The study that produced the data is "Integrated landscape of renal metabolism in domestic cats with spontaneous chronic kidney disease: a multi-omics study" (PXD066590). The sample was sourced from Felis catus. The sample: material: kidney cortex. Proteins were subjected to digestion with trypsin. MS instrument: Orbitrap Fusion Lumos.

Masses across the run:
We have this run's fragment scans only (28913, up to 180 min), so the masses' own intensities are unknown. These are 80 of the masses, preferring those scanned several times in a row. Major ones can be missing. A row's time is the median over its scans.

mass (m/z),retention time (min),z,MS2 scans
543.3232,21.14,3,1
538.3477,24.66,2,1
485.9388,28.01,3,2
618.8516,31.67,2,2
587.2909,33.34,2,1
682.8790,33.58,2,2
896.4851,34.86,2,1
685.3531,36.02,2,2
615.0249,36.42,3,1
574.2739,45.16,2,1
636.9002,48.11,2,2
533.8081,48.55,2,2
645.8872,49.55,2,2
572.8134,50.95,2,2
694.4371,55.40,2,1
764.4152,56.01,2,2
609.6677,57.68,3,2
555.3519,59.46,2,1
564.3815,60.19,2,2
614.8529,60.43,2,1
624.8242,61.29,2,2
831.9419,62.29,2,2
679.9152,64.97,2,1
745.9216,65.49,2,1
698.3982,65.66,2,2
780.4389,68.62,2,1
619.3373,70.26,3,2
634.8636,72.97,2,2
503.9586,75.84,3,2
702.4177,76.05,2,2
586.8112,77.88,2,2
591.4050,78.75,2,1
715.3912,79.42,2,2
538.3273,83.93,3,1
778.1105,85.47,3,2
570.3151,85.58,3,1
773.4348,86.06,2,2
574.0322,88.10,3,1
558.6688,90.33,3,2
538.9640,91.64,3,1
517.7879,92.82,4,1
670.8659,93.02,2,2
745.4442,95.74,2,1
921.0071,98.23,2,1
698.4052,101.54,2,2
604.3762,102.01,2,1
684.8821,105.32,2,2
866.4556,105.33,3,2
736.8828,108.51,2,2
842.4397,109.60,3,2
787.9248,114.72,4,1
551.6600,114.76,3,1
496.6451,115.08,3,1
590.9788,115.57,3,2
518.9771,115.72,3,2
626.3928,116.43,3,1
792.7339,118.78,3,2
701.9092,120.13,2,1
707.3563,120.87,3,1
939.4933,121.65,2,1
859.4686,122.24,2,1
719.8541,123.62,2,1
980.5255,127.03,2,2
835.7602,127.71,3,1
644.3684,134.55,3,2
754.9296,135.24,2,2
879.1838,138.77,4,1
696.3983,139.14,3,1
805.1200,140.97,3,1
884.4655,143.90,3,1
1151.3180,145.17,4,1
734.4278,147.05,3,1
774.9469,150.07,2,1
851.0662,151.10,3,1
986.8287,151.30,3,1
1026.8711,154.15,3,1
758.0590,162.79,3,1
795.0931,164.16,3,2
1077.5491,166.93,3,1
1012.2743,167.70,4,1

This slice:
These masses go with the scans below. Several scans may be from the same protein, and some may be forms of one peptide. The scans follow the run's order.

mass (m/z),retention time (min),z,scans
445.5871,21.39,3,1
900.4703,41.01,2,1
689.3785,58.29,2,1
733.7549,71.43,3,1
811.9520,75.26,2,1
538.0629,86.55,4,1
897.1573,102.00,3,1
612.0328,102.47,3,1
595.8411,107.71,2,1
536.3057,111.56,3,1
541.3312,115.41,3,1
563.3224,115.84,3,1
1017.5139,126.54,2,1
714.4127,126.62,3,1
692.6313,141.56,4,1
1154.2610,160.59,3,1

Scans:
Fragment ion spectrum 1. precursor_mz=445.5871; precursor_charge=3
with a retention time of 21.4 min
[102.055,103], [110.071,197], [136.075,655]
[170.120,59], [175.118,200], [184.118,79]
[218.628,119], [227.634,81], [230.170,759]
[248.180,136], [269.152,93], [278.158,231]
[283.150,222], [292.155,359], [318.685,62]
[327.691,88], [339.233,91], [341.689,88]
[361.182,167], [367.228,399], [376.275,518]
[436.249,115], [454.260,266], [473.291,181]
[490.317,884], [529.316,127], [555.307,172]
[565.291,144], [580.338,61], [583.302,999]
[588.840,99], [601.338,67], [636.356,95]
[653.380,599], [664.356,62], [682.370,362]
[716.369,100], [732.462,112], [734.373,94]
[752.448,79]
Putative peptide: (+229.16)-HSEVYNK(+229.16)
Chance of being right: 99%
Peaks accounted for:
[102.055,103] immonium E, [110.071,197] immonium H, [136.075,655] immonium Y
[170.120,59] ?, [175.118,200] ?, [184.118,79] b(1)++
[218.628,119] b(2)-H2O++, [227.634,81] b(2)++, [230.170,759] intact tag
[248.180,136] ?, [269.152,93] ?, [278.158,231] ?
[283.150,222] b(3)-H2O++, [292.155,359] b(3)++, [318.685,62] ?
[327.691,88] ?, [339.233,91] a(1)+, [341.689,88] b(4)++
[361.182,167] ?, [367.228,399] b(1)+, [376.275,518] y(1)+
[436.249,115] b(2)-H2O+, [454.260,266] b(2)+, [473.291,181] y(2)-NH3+
[490.317,884] y(2)+, [529.316,127] ?, [555.307,172] a(3)+
[565.291,144] b(3)-H2O+, [580.338,61] ?, [583.302,999] b(3)+
[588.840,99] ?, [601.338,67] ?, [636.356,95] y(3)-NH3+
[653.380,599] y(3)+, [664.356,62] b(4)-H2O+, [682.370,362] b(4)+
[716.369,100] ?, [732.462,112] ?, [734.373,94] ?
[752.448,79] y(4)+

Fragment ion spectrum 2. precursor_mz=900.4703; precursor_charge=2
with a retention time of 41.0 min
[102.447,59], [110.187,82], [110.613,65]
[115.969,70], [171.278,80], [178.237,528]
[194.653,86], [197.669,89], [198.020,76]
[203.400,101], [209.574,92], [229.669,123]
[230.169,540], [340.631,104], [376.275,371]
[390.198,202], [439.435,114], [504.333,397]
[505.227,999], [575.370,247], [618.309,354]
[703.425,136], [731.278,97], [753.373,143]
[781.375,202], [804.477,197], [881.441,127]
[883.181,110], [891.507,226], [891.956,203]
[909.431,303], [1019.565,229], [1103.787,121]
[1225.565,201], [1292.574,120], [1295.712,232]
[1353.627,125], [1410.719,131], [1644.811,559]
Putative peptide: (+229.16)-C(+57.02)DIYQSTQAGAK(+229.16)
Chance of being right: 99%
Peaks accounted for:
[102.447,59] ?, [110.187,82] ?, [110.613,65] ?
[115.969,70] ?, [171.278,80] ?, [178.237,528] ?
[194.653,86] ?, [197.669,89] ?, [198.020,76] ?
[203.400,101] ?, [209.574,92] ?, [229.669,123] ?
[230.169,540] intact tag, [340.631,104] ?, [376.275,371] y(1)+
[390.198,202] b(1)+, [439.435,114] ?, [504.333,397] y(3)+
[505.227,999] b(2)+, [575.370,247] y(4)+, [618.309,354] b(3)+
[703.425,136] y(5)+, [731.278,97] ?, [753.373,143] a(4)+
[781.375,202] b(4)+, [804.477,197] y(6)+, [881.441,127] a(5)+
[883.181,110] ?, [891.507,226] y(7)+, [891.956,203] prec-NH3++
[909.431,303] b(5)+, [1019.565,229] y(8)+, [1103.787,121] ?
[1225.565,201] b(8)+, [1292.574,120] ?, [1295.712,232] y(10)+
[1353.627,125] b(10)+, [1410.719,131] ?, [1644.811,559] ?

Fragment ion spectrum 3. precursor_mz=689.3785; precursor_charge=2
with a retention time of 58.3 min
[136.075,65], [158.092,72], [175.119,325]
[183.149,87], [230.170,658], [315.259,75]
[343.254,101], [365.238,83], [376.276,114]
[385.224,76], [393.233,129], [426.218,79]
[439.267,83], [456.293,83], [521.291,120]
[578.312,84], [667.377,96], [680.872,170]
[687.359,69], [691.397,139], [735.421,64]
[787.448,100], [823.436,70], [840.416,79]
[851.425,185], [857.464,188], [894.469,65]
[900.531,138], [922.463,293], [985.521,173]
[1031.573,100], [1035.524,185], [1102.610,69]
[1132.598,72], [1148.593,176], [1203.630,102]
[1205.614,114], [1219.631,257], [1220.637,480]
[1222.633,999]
Putative peptide: (+229.16)-YQGIC(+57.02)APIAR
Chance of being right: 99%
Peaks accounted for:
[136.075,65] immonium Y, [158.092,72] y(1)-NH3+, [175.119,325] y(1)+
[183.149,87] ?, [230.170,658] intact tag, [315.259,75] ?
[343.254,101] ?, [365.238,83] a(1)+, [376.276,114] ?
[385.224,76] ?, [393.233,129] b(1)+, [426.218,79] ?
[439.267,83] y(4)-NH3+, [456.293,83] y(4)+, [521.291,120] b(2)+
[578.312,84] b(3)+, [667.377,96] ?, [680.872,170] ?
[687.359,69] y(6)+, [691.397,139] b(4)+, [735.421,64] ?
[787.448,100] ?, [823.436,70] a(5)+, [840.416,79] ?
[851.425,185] b(5)+, [857.464,188] y(8)+, [894.469,65] a(6)+
[900.531,138] ?, [922.463,293] b(6)+, [985.521,173] y(9)+
[1031.573,100] ?, [1035.524,185] ?, [1102.610,69] ?
[1132.598,72] b(8)+, [1148.593,176] ?, [1203.630,102] b(9)+
[1205.614,114] ?, [1219.631,257] ?, [1220.637,480] ?
[1222.633,999] ?

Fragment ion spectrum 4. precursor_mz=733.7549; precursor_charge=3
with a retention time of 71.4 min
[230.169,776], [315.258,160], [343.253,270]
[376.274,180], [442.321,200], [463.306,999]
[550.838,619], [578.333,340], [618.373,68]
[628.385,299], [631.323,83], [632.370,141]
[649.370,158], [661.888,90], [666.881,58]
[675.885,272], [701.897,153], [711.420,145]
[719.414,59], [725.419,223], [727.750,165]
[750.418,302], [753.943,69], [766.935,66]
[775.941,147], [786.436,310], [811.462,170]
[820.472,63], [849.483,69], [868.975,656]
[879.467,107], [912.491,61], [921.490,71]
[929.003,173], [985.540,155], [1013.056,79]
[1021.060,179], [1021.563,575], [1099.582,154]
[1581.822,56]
Putative peptide: (+229.16)-IVADK(+229.16)DYSVTAN(+0.98)SK(+229.16)
Chance of being right: 99%
Peaks accounted for:
[230.169,776] intact tag, [315.258,160] a(1)+, [343.253,270] b(1)+
[376.274,180] y(1)+, [442.321,200] b(2)+, [463.306,999] y(2)+
[550.838,619] b(6)++, [578.333,340] y(3)+, [618.373,68] ?
[628.385,299] b(4)+, [631.323,83] ?, [632.370,141] b(7)++
[649.370,158] y(4)+, [661.888,90] ?, [666.881,58] b(8)-H2O++
[675.885,272] b(8)++, [701.897,153] ?, [711.420,145] ?
[719.414,59] ?, [725.419,223] b(9)++, [727.750,165] prec-H2O+++
[750.418,302] y(5)+, [753.943,69] ?, [766.935,66] b(10)-H2O++
[775.941,147] b(10)++, [786.436,310] y(10)++, [811.462,170] b(11)++
[820.472,63] ?, [849.483,69] y(6)+, [868.975,656] b(12)++
[879.467,107] y(12)++, [912.491,61] b(13)++, [921.490,71] ?
[929.003,173] y(13)++, [985.540,155] ?, [1013.056,79] ?
[1021.060,179] ?, [1021.563,575] ?, [1099.582,154] y(8)+
[1581.822,56] ?

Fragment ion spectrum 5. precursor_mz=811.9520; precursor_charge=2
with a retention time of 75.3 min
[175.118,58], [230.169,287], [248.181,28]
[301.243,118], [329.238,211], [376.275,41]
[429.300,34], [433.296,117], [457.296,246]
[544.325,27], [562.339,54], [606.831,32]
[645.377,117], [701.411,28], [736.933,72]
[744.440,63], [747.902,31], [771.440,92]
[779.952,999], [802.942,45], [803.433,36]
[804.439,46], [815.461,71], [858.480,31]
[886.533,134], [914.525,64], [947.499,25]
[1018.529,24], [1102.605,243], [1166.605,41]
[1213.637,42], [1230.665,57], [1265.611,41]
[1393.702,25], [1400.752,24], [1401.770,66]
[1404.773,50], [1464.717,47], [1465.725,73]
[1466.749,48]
Putative peptide: (+229.16)-VQPFNVM(+15.99)EGK(+229.16)
Chance of being right: 99%
Peaks accounted for:
[175.118,58] ?, [230.169,287] intact tag, [248.181,28] ?
[301.243,118] a(1)+, [329.238,211] b(1)+, [376.275,41] y(1)+
[429.300,34] a(2)+, [433.296,117] y(2)+, [457.296,246] b(2)+
[544.325,27] y(3)-H2O+, [562.339,54] y(3)+, [606.831,32] ?
[645.377,117] y(4)-CH4SO+, [701.411,28] b(4)+, [736.933,72] ?
[744.440,63] y(5)-CH4SO+, [747.902,31] ?, [771.440,92] ?
[779.952,999] prec-CH4SO++, [802.942,45] prec-H2O++, [803.433,36] prec-NH3++
[804.439,46] ?, [815.461,71] b(5)+, [858.480,31] y(6)-CH4SO+
[886.533,134] a(6)+, [914.525,64] b(6)+, [947.499,25] ?
[1018.529,24] ?, [1102.605,243] y(8)-CH4SO+, [1166.605,41] y(8)+
[1213.637,42] ?, [1230.665,57] y(9)-CH4SO+, [1265.611,41] ?
[1393.702,25] ?, [1400.752,24] ?, [1401.770,66] ?
[1404.773,50] ?, [1464.717,47] ?, [1465.725,73] ?
[1466.749,48] ?

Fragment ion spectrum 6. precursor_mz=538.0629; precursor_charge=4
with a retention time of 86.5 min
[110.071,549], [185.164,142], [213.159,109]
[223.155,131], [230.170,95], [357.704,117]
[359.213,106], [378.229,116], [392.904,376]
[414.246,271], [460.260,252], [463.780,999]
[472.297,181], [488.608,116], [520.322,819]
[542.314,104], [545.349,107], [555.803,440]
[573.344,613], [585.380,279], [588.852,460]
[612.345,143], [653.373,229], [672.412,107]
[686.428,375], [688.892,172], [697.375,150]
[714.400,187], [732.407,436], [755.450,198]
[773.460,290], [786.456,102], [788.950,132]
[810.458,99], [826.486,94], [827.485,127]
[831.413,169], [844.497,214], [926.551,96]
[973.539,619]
Putative peptide: (+229.16)-ETLLSAEHIVIATGGRPR
Chance of being right: 99%
Peaks accounted for:
[110.071,549] immonium H, [185.164,142] int. IV-CO, [213.159,109] int. IV
[223.155,131] ?, [230.170,95] intact tag, [357.704,117] y(7)++
[359.213,106] b(1)+, [378.229,116] ?, [392.904,376] y(11)+++
[414.246,271] y(8)++, [460.260,252] b(2)+, [463.780,999] y(9)++
[472.297,181] ?, [488.608,116] y(14)+++, [520.322,819] y(10)++
[542.314,104] y(5)+, [545.349,107] a(3)+, [555.803,440] b(8)++
[573.344,613] b(3)+, [585.380,279] ?, [588.852,460] y(11)++
[612.345,143] b(9)++, [653.373,229] y(12)++, [672.412,107] ?
[686.428,375] b(4)+, [688.892,172] y(13)++, [697.375,150] y(7)-NH3+
[714.400,187] y(7)+, [732.407,436] y(14)++, [755.450,198] b(5)-H2O+
[773.460,290] b(5)+, [786.456,102] ?, [788.950,132] y(15)++
[810.458,99] y(8)-NH3+, [826.486,94] b(6)-H2O+, [827.485,127] y(8)+
[831.413,169] ?, [844.497,214] b(6)+, [926.551,96] y(9)+
[973.539,619] b(7)+

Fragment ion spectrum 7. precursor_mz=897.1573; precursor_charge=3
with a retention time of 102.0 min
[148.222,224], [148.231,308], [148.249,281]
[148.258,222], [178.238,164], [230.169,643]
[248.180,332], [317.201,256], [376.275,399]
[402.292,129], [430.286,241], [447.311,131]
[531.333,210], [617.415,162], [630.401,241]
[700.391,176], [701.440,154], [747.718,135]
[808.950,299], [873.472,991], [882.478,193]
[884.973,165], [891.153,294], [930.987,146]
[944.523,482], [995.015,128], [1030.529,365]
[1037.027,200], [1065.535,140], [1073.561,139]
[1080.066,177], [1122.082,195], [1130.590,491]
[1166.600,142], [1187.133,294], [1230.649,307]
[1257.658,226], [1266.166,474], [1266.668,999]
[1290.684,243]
Putative peptide: (+229.16)-SITVAQDEGIRPNTTMEGLAK(+229.16)
Chance of being right: 99%
Peaks accounted for:
[148.222,224] ?, [148.231,308] ?, [148.249,281] ?
[148.258,222] ?, [178.238,164] ?, [230.169,643] intact tag
[248.180,332] ?, [317.201,256] b(1)+, [376.275,399] y(1)+
[402.292,129] a(2)+, [430.286,241] b(2)+, [447.311,131] y(2)+
[531.333,210] b(3)+, [617.415,162] y(4)+, [630.401,241] b(4)+
[700.391,176] b(11)++, [701.440,154] b(5)+, [747.718,135] ?
[808.950,299] y(13)++, [873.472,991] y(14)++, [882.478,193] ?
[884.973,165] ?, [891.153,294] prec-H2O+++, [930.987,146] y(15)++
[944.523,482] b(7)+, [995.015,128] y(16)++, [1030.529,365] y(17)++
[1037.027,200] b(17)++, [1065.535,140] b(18)++, [1073.561,139] b(8)+
[1080.066,177] y(18)++, [1122.082,195] b(19)++, [1130.590,491] b(9)+
[1166.600,142] ?, [1187.133,294] y(20)++, [1230.649,307] ?
[1257.658,226] ?, [1266.166,474] ?, [1266.668,999] ?
[1290.684,243] y(10)+

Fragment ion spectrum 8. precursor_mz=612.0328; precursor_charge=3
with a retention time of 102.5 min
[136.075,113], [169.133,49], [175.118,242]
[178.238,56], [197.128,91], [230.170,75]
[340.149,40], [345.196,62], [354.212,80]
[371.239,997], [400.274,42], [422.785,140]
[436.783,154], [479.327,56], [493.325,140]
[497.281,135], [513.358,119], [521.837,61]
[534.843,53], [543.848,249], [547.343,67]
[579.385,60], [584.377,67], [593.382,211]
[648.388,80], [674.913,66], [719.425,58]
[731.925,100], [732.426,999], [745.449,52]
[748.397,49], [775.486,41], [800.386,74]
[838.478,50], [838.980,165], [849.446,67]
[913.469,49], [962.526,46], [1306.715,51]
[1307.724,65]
Putative peptide: (+229.16)-DK(+229.16)GILTVYDPVR
Chance of being right: 99%
Peaks accounted for:
[136.075,113] immonium Y, [169.133,49] int. PV-CO, [175.118,242] y(1)+
[178.238,56] ?, [197.128,91] int. PV, [230.170,75] intact tag
[340.149,40] ?, [345.196,62] b(1)+, [354.212,80] y(3)-NH3+
[371.239,997] y(3)+, [400.274,42] ?, [422.785,140] ?
[436.783,154] b(4)++, [479.327,56] ?, [493.325,140] b(5)++
[497.281,135] ?, [513.358,119] ?, [521.837,61] ?
[534.843,53] b(6)-H2O++, [543.848,249] b(6)++, [547.343,67] ?
[579.385,60] ?, [584.377,67] b(7)-H2O++, [593.382,211] b(7)++
[648.388,80] ?, [674.913,66] b(8)++, [719.425,58] ?
[731.925,100] ?, [732.426,999] b(9)++, [745.449,52] y(11)++
[748.397,49] y(6)+, [775.486,41] ?, [800.386,74] ?
[838.478,50] ?, [838.980,165] ?, [849.446,67] y(7)+
[913.469,49] ?, [962.526,46] y(8)+, [1306.715,51] ?
[1307.724,65] ?

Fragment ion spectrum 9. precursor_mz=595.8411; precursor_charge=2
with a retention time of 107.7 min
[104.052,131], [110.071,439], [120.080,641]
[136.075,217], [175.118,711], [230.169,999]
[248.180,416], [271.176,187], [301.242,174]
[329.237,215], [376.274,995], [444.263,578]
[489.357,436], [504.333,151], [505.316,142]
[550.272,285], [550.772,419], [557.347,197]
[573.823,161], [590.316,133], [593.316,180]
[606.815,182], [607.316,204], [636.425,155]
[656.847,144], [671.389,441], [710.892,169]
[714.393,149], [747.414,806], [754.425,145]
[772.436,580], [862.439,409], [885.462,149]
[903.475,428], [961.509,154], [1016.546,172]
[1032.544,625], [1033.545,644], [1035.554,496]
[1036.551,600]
Putative peptide: (+229.16)-VDLNTMLR
Chance of being right: 99%
Peaks accounted for:
[104.052,131] immonium M, [110.071,439] ?, [120.080,641] ?
[136.075,217] ?, [175.118,711] y(1)+, [230.169,999] intact tag
[248.180,416] ?, [271.176,187] y(2)-NH3+, [301.242,174] a(1)+
[329.237,215] b(1)+, [376.274,995] ?, [444.263,578] b(2)+
[489.357,436] ?, [504.333,151] ?, [505.316,142] ?
[550.272,285] ?, [550.772,419] ?, [557.347,197] b(3)+
[573.823,161] ?, [590.316,133] ?, [593.316,180] ?
[606.815,182] ?, [607.316,204] ?, [636.425,155] ?
[656.847,144] ?, [671.389,441] b(4)+, [710.892,169] ?
[714.393,149] ?, [747.414,806] y(6)+, [754.425,145] b(5)-H2O+
[772.436,580] b(5)+, [862.439,409] y(7)+, [885.462,149] b(6)-H2O+
[903.475,428] b(6)+, [961.509,154] ?, [1016.546,172] ?
[1032.544,625] ?, [1033.545,644] ?, [1035.554,496] ?
[1036.551,600] ?

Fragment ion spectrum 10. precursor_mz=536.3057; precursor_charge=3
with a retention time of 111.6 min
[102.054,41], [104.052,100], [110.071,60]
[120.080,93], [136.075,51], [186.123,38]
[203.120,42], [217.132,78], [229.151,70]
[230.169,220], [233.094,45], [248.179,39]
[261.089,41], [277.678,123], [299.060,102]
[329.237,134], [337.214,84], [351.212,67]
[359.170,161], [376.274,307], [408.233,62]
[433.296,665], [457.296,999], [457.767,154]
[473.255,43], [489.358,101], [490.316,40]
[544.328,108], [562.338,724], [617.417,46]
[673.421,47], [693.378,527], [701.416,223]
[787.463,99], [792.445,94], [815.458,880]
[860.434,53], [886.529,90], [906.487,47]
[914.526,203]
Against scan 5, the neutral mass is about 15.99 Da lighter. The peaks in common include that scan's b(1)+, b(2)+, b(4)+, b(5)+, b(6)+, y(1)+, y(2)+ and y(3)+.
Putative peptide: (+229.16)-VQPFNVMEGK(+229.16)
Chance of being right: 99%
Peaks accounted for:
[102.054,41] immonium E, [104.052,100] immonium M, [110.071,60] ?
[120.080,93] immonium F, [136.075,51] ?, [186.123,38] ?
[203.120,42] ?, [217.132,78] ?, [229.151,70] ?
[230.169,220] intact tag, [233.094,45] int. ME-CO, [248.179,39] ?
[261.089,41] int. ME, [277.678,123] ?, [299.060,102] ?
[329.237,134] b(1)+, [337.214,84] ?, [351.212,67] ?
[359.170,161] int. PFN, [376.274,307] y(1)+, [408.233,62] ?
[433.296,665] y(2)+, [457.296,999] b(2)+, [457.767,154] ?
[473.255,43] ?, [489.358,101] ?, [490.316,40] ?
[544.328,108] y(3)-H2O+, [562.338,724] y(3)+, [617.417,46] ?
[673.421,47] a(4)+, [693.378,527] y(4)+, [701.416,223] b(4)+
[787.463,99] a(5)+, [792.445,94] y(5)+, [815.458,880] b(5)+
[860.434,53] ?, [886.529,90] a(6)+, [906.487,47] y(6)+
[914.526,203] b(6)+

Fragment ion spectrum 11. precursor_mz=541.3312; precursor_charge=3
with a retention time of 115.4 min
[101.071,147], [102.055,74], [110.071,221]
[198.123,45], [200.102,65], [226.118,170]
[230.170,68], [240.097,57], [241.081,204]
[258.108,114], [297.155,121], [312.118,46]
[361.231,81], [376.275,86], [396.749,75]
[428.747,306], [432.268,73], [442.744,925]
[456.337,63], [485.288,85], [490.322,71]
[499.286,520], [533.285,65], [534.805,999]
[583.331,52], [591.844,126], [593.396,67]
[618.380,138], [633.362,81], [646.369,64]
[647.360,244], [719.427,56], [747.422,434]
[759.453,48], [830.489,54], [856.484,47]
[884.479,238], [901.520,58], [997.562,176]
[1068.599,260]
Putative peptide: (+229.16)-LIHQAALLGGMIR
Chance of being right: 90%
Peaks accounted for:
[101.071,147] immonium Q, [102.055,74] ?, [110.071,221] immonium H
[198.123,45] ?, [200.102,65] ?, [226.118,170] ?
[230.170,68] intact tag, [240.097,57] ?, [241.081,204] ?
[258.108,114] ?, [297.155,121] ?, [312.118,46] ?
[361.231,81] b(4)++, [376.275,86] ?, [396.749,75] b(5)++
[428.747,306] ?, [432.268,73] b(6)++, [442.744,925] ?
[456.337,63] b(2)+, [485.288,85] ?, [490.322,71] ?
[499.286,520] ?, [533.285,65] y(5)+, [534.805,999] ?
[583.331,52] ?, [591.844,126] ?, [593.396,67] b(3)+
[618.380,138] ?, [633.362,81] ?, [646.369,64] y(6)+
[647.360,244] ?, [719.427,56] ?, [747.422,434] ?
[759.453,48] y(7)+, [830.489,54] y(8)+, [856.484,47] ?
[884.479,238] ?, [901.520,58] y(9)+, [997.562,176] ?
[1068.599,260] ?

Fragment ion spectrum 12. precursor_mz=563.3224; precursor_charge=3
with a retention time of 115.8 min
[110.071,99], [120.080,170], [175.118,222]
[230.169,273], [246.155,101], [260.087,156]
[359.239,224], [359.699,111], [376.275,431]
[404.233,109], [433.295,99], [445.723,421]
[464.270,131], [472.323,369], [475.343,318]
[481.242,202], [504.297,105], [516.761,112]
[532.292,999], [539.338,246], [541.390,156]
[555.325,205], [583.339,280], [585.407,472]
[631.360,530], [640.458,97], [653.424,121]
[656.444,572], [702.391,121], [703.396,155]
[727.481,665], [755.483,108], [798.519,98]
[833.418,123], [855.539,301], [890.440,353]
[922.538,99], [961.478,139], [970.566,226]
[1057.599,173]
Putative peptide: (+229.16)-SSQVSDGAAALLLAR
Chance of being right: 99%
Peaks accounted for:
[110.071,99] ?, [120.080,170] ?, [175.118,222] y(1)+
[230.169,273] intact tag, [246.155,101] y(2)+, [260.087,156] int. SDG
[359.239,224] y(3)+, [359.699,111] ?, [376.275,431] ?
[404.233,109] b(2)+, [433.295,99] ?, [445.723,421] ?
[464.270,131] ?, [472.323,369] y(4)+, [475.343,318] ?
[481.242,202] ?, [504.297,105] a(3)+, [516.761,112] ?
[532.292,999] b(3)+, [539.338,246] ?, [541.390,156] ?
[555.325,205] ?, [583.339,280] ?, [585.407,472] y(5)+
[631.360,530] b(4)+, [640.458,97] ?, [653.424,121] ?
[656.444,572] y(6)+, [702.391,121] ?, [703.396,155] ?
[727.481,665] y(7)+, [755.483,108] ?, [798.519,98] y(8)+
[833.418,123] b(6)+, [855.539,301] y(9)+, [890.440,353] b(7)+
[922.538,99] ?, [961.478,139] b(8)+, [970.566,226] y(10)+
[1057.599,173] y(11)+

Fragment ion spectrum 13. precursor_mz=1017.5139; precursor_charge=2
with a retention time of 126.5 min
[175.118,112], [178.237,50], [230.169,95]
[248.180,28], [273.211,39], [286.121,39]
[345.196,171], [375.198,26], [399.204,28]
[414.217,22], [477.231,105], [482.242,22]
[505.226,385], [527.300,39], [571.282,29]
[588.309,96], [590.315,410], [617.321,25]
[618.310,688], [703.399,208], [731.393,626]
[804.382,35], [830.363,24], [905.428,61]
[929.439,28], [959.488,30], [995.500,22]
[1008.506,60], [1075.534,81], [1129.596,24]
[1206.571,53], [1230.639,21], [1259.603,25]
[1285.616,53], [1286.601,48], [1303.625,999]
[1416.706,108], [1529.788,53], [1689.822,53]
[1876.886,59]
Putative peptide: (+229.16)-DC(+57.02)LIPMGITSENVAER
Chance of being right: 99%
Peaks accounted for:
[175.118,112] y(1)+, [178.237,50] ?, [230.169,95] intact tag
[248.180,28] ?, [273.211,39] ?, [286.121,39] int. PMG
[345.196,171] b(1)+, [375.198,26] y(3)+, [399.204,28] int. IPMG
[414.217,22] ?, [477.231,105] a(2)+, [482.242,22] ?
[505.226,385] b(2)+, [527.300,39] ?, [571.282,29] y(5)-NH3+
[588.309,96] y(5)+, [590.315,410] a(3)+, [617.321,25] ?
[618.310,688] b(3)+, [703.399,208] a(4)+, [731.393,626] b(4)+
[804.382,35] y(7)+, [830.363,24] ?, [905.428,61] y(8)+
[929.439,28] ?, [959.488,30] b(6)+, [995.500,22] ?
[1008.506,60] prec-H2O++, [1075.534,81] y(10)+, [1129.596,24] b(8)+
[1206.571,53] y(11)+, [1230.639,21] b(9)+, [1259.603,25] ?
[1285.616,53] y(12)-H2O+, [1286.601,48] y(12)-NH3+, [1303.625,999] y(12)+
[1416.706,108] y(13)+, [1529.788,53] y(14)+, [1689.822,53] y(15)+
[1876.886,59] ?

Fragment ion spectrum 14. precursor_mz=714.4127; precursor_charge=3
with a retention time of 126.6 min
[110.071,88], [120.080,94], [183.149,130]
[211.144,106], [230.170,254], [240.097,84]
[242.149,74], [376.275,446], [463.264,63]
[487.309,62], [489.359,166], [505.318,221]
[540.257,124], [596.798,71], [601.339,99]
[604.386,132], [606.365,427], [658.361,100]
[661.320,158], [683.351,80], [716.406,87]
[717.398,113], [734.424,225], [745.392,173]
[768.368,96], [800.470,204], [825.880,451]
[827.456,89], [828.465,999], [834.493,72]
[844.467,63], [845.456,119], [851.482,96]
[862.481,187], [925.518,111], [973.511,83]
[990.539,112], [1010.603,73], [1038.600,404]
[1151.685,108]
Putative peptide: (+229.16)-LEENLPILQQQTEK(+229.16)
Chance of being right: 99%
Peaks accounted for:
[110.071,88] ?, [120.080,94] ?, [183.149,130] int. LP-CO
[211.144,106] int. LP, [230.170,254] intact tag, [240.097,84] ?
[242.149,74] int. LQ, [376.275,446] y(1)+, [463.264,63] ?
[487.309,62] y(2)-H2O+, [489.359,166] ?, [505.318,221] y(2)+
[540.257,124] ?, [596.798,71] ?, [601.339,99] b(3)+
[604.386,132] ?, [606.365,427] y(3)+, [658.361,100] ?
[661.320,158] ?, [683.351,80] ?, [716.406,87] y(4)-H2O+
[717.398,113] y(4)-NH3+, [734.424,225] y(4)+, [745.392,173] ?
[768.368,96] ?, [800.470,204] a(5)+, [825.880,451] ?
[827.456,89] ?, [828.465,999] b(5)+, [834.493,72] ?
[844.467,63] y(5)-H2O+, [845.456,119] y(5)-NH3+, [851.482,96] ?
[862.481,187] y(5)+, [925.518,111] b(6)+, [973.511,83] y(6)-NH3+
[990.539,112] y(6)+, [1010.603,73] a(7)+, [1038.600,404] b(7)+
[1151.685,108] b(8)+

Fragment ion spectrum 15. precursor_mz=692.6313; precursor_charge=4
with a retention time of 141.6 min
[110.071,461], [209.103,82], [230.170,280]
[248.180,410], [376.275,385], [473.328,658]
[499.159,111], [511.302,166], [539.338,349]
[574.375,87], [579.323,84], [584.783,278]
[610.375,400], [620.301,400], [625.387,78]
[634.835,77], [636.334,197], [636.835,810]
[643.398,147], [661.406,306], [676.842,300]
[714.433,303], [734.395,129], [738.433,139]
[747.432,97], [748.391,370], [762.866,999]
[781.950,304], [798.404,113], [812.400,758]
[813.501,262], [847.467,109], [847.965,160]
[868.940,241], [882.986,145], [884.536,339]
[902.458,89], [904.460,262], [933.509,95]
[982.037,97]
Putative peptide: (+229.16)-EGANPGFHEAIGDVLALSVSTPK(+229.16)
Chance of being right: 99%
Peaks accounted for:
[110.071,461] immonium H, [209.103,82] ?, [230.170,280] intact tag
[248.180,410] ?, [376.275,385] y(1)+, [473.328,658] y(2)+
[499.159,111] ?, [511.302,166] ?, [539.338,349] ?
[574.375,87] y(3)+, [579.323,84] ?, [584.783,278] b(9)++
[610.375,400] ?, [620.301,400] b(10)++, [625.387,78] ?
[634.835,77] ?, [636.334,197] ?, [636.835,810] ?
[643.398,147] y(4)-H2O+, [661.406,306] y(4)+, [676.842,300] b(11)++
[714.433,303] ?, [734.395,129] ?, [738.433,139] ?
[747.432,97] ?, [748.391,370] ?, [762.866,999] b(13)++
[781.950,304] ?, [798.404,113] ?, [812.400,758] b(14)++
[813.501,262] ?, [847.467,109] ?, [847.965,160] ?
[868.940,241] b(15)++, [882.986,145] ?, [884.536,339] ?
[902.458,89] b(7)+, [904.460,262] b(16)++, [933.509,95] ?
[982.037,97] ?

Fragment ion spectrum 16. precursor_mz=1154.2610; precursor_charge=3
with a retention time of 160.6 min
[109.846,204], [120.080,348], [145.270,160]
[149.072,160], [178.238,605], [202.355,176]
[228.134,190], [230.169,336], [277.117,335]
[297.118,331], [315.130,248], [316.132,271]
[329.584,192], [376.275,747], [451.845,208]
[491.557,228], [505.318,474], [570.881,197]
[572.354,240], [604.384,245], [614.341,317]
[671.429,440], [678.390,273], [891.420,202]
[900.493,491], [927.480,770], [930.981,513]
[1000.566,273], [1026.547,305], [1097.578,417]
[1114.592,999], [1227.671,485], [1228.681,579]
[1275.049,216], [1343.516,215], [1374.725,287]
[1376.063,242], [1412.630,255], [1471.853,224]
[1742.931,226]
Putative peptide: (+229.16)-AGLTVNDVDIFEINEAFASQAVYC(+57.02)VEK(+229.16)
Chance of being right: 90%
Peaks accounted for:
[109.846,204] ?, [120.080,348] immonium F, [145.270,160] ?
[149.072,160] ?, [178.238,605] ?, [202.355,176] ?
[228.134,190] int. IN, [230.169,336] intact tag, [277.117,335] int. FE
[297.118,331] int. NEA-H2O, [315.130,248] int. NEA, [316.132,271] ?
[329.584,192] ?, [376.275,747] y(1)+, [451.845,208] ?
[491.557,228] ?, [505.318,474] y(2)+, [570.881,197] ?
[572.354,240] b(4)+, [604.384,245] y(3)+, [614.341,317] ?
[671.429,440] b(5)+, [678.390,273] ?, [891.420,202] ?
[900.493,491] b(7)+, [927.480,770] y(5)+, [930.981,513] ?
[1000.566,273] ?, [1026.547,305] y(6)+, [1097.578,417] y(7)+
[1114.592,999] b(9)+, [1227.671,485] b(10)+, [1228.681,579] b(10)+ M+1
[1275.049,216] ?, [1343.516,215] ?, [1374.725,287] b(11)+
[1376.063,242] ?, [1412.630,255] ?, [1471.853,224] ?
[1742.931,226] ?

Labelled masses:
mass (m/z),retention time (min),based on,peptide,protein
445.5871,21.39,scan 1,(+229.16)-HSEVYNK(+229.16),ENPP6
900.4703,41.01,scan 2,(+229.16)-C(+57.02)DIYQSTQAGAK(+229.16),ACE
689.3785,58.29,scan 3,(+229.16)-YQGIC(+57.02)APIAR,ACE
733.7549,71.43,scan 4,(+229.16)-IVADK(+229.16)DYSVTAN(+0.98)SK(+229.16),LDHB
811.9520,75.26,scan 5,(+229.16)-VQPFNVM(+15.99)EGK(+229.16),LAMP2
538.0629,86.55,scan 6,(+229.16)-ETLLSAEHIVIATGGRPR,TXNRD2
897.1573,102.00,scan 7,(+229.16)-SITVAQDEGIRPNTTMEGLAK(+229.16),ACAA1
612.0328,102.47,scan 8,(+229.16)-DK(+229.16)GILTVYDPVR,LAMP2
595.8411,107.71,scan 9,(+229.16)-VDLNTMLR,FLA-E
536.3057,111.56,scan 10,(+229.16)-VQPFNVMEGK(+229.16),LAMP2
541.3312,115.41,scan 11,(+229.16)-LIHQAALLGGMIR,TXNRD2
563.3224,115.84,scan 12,(+229.16)-SSQVSDGAAALLLAR,ACAA1
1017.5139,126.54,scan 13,(+229.16)-DC(+57.02)LIPMGITSENVAER,ACAA1
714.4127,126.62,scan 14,(+229.16)-LEENLPILQQQTEK(+229.16),PLIN3
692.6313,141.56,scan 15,(+229.16)-EGANPGFHEAIGDVLALSVSTPK(+229.16),ACE
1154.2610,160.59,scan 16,(+229.16)-AGLTVNDVDIFEINEAFASQAVYC(+57.02)VEK(+229.16),ACAA1

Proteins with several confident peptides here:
- Scans 2, 3 and 15: 3 peptides of Angiotensin-converting enzyme (ACE, A0ABI7Z7Y4). These scans cover residues 509-518, 567-578 and 1018-1040 of its 1316 residues.
- Scans 5, 8 and 10: 2 peptides of Lysosome-associated membrane glycoprotein 2 (LAMP2, A0ABI7VUZ0). These scans cover residues 189-200 and 411-420 of its 469 residues.
- Scans 6 and 11: 2 peptides of thioredoxin-disulfide reductase (NADPH) (TXNRD2, A0ABI7ZHH9). These scans cover residues 72-84 and 152-169 of its 498 residues.
- Scans 7, 12, 13 and 16: 4 peptides of Acetyl-CoA acyltransferase 1 (ACAA1, A0ABI7WP67). These scans cover residues 178-193, 241-261, 277-291 and 334-360 of its 426 residues.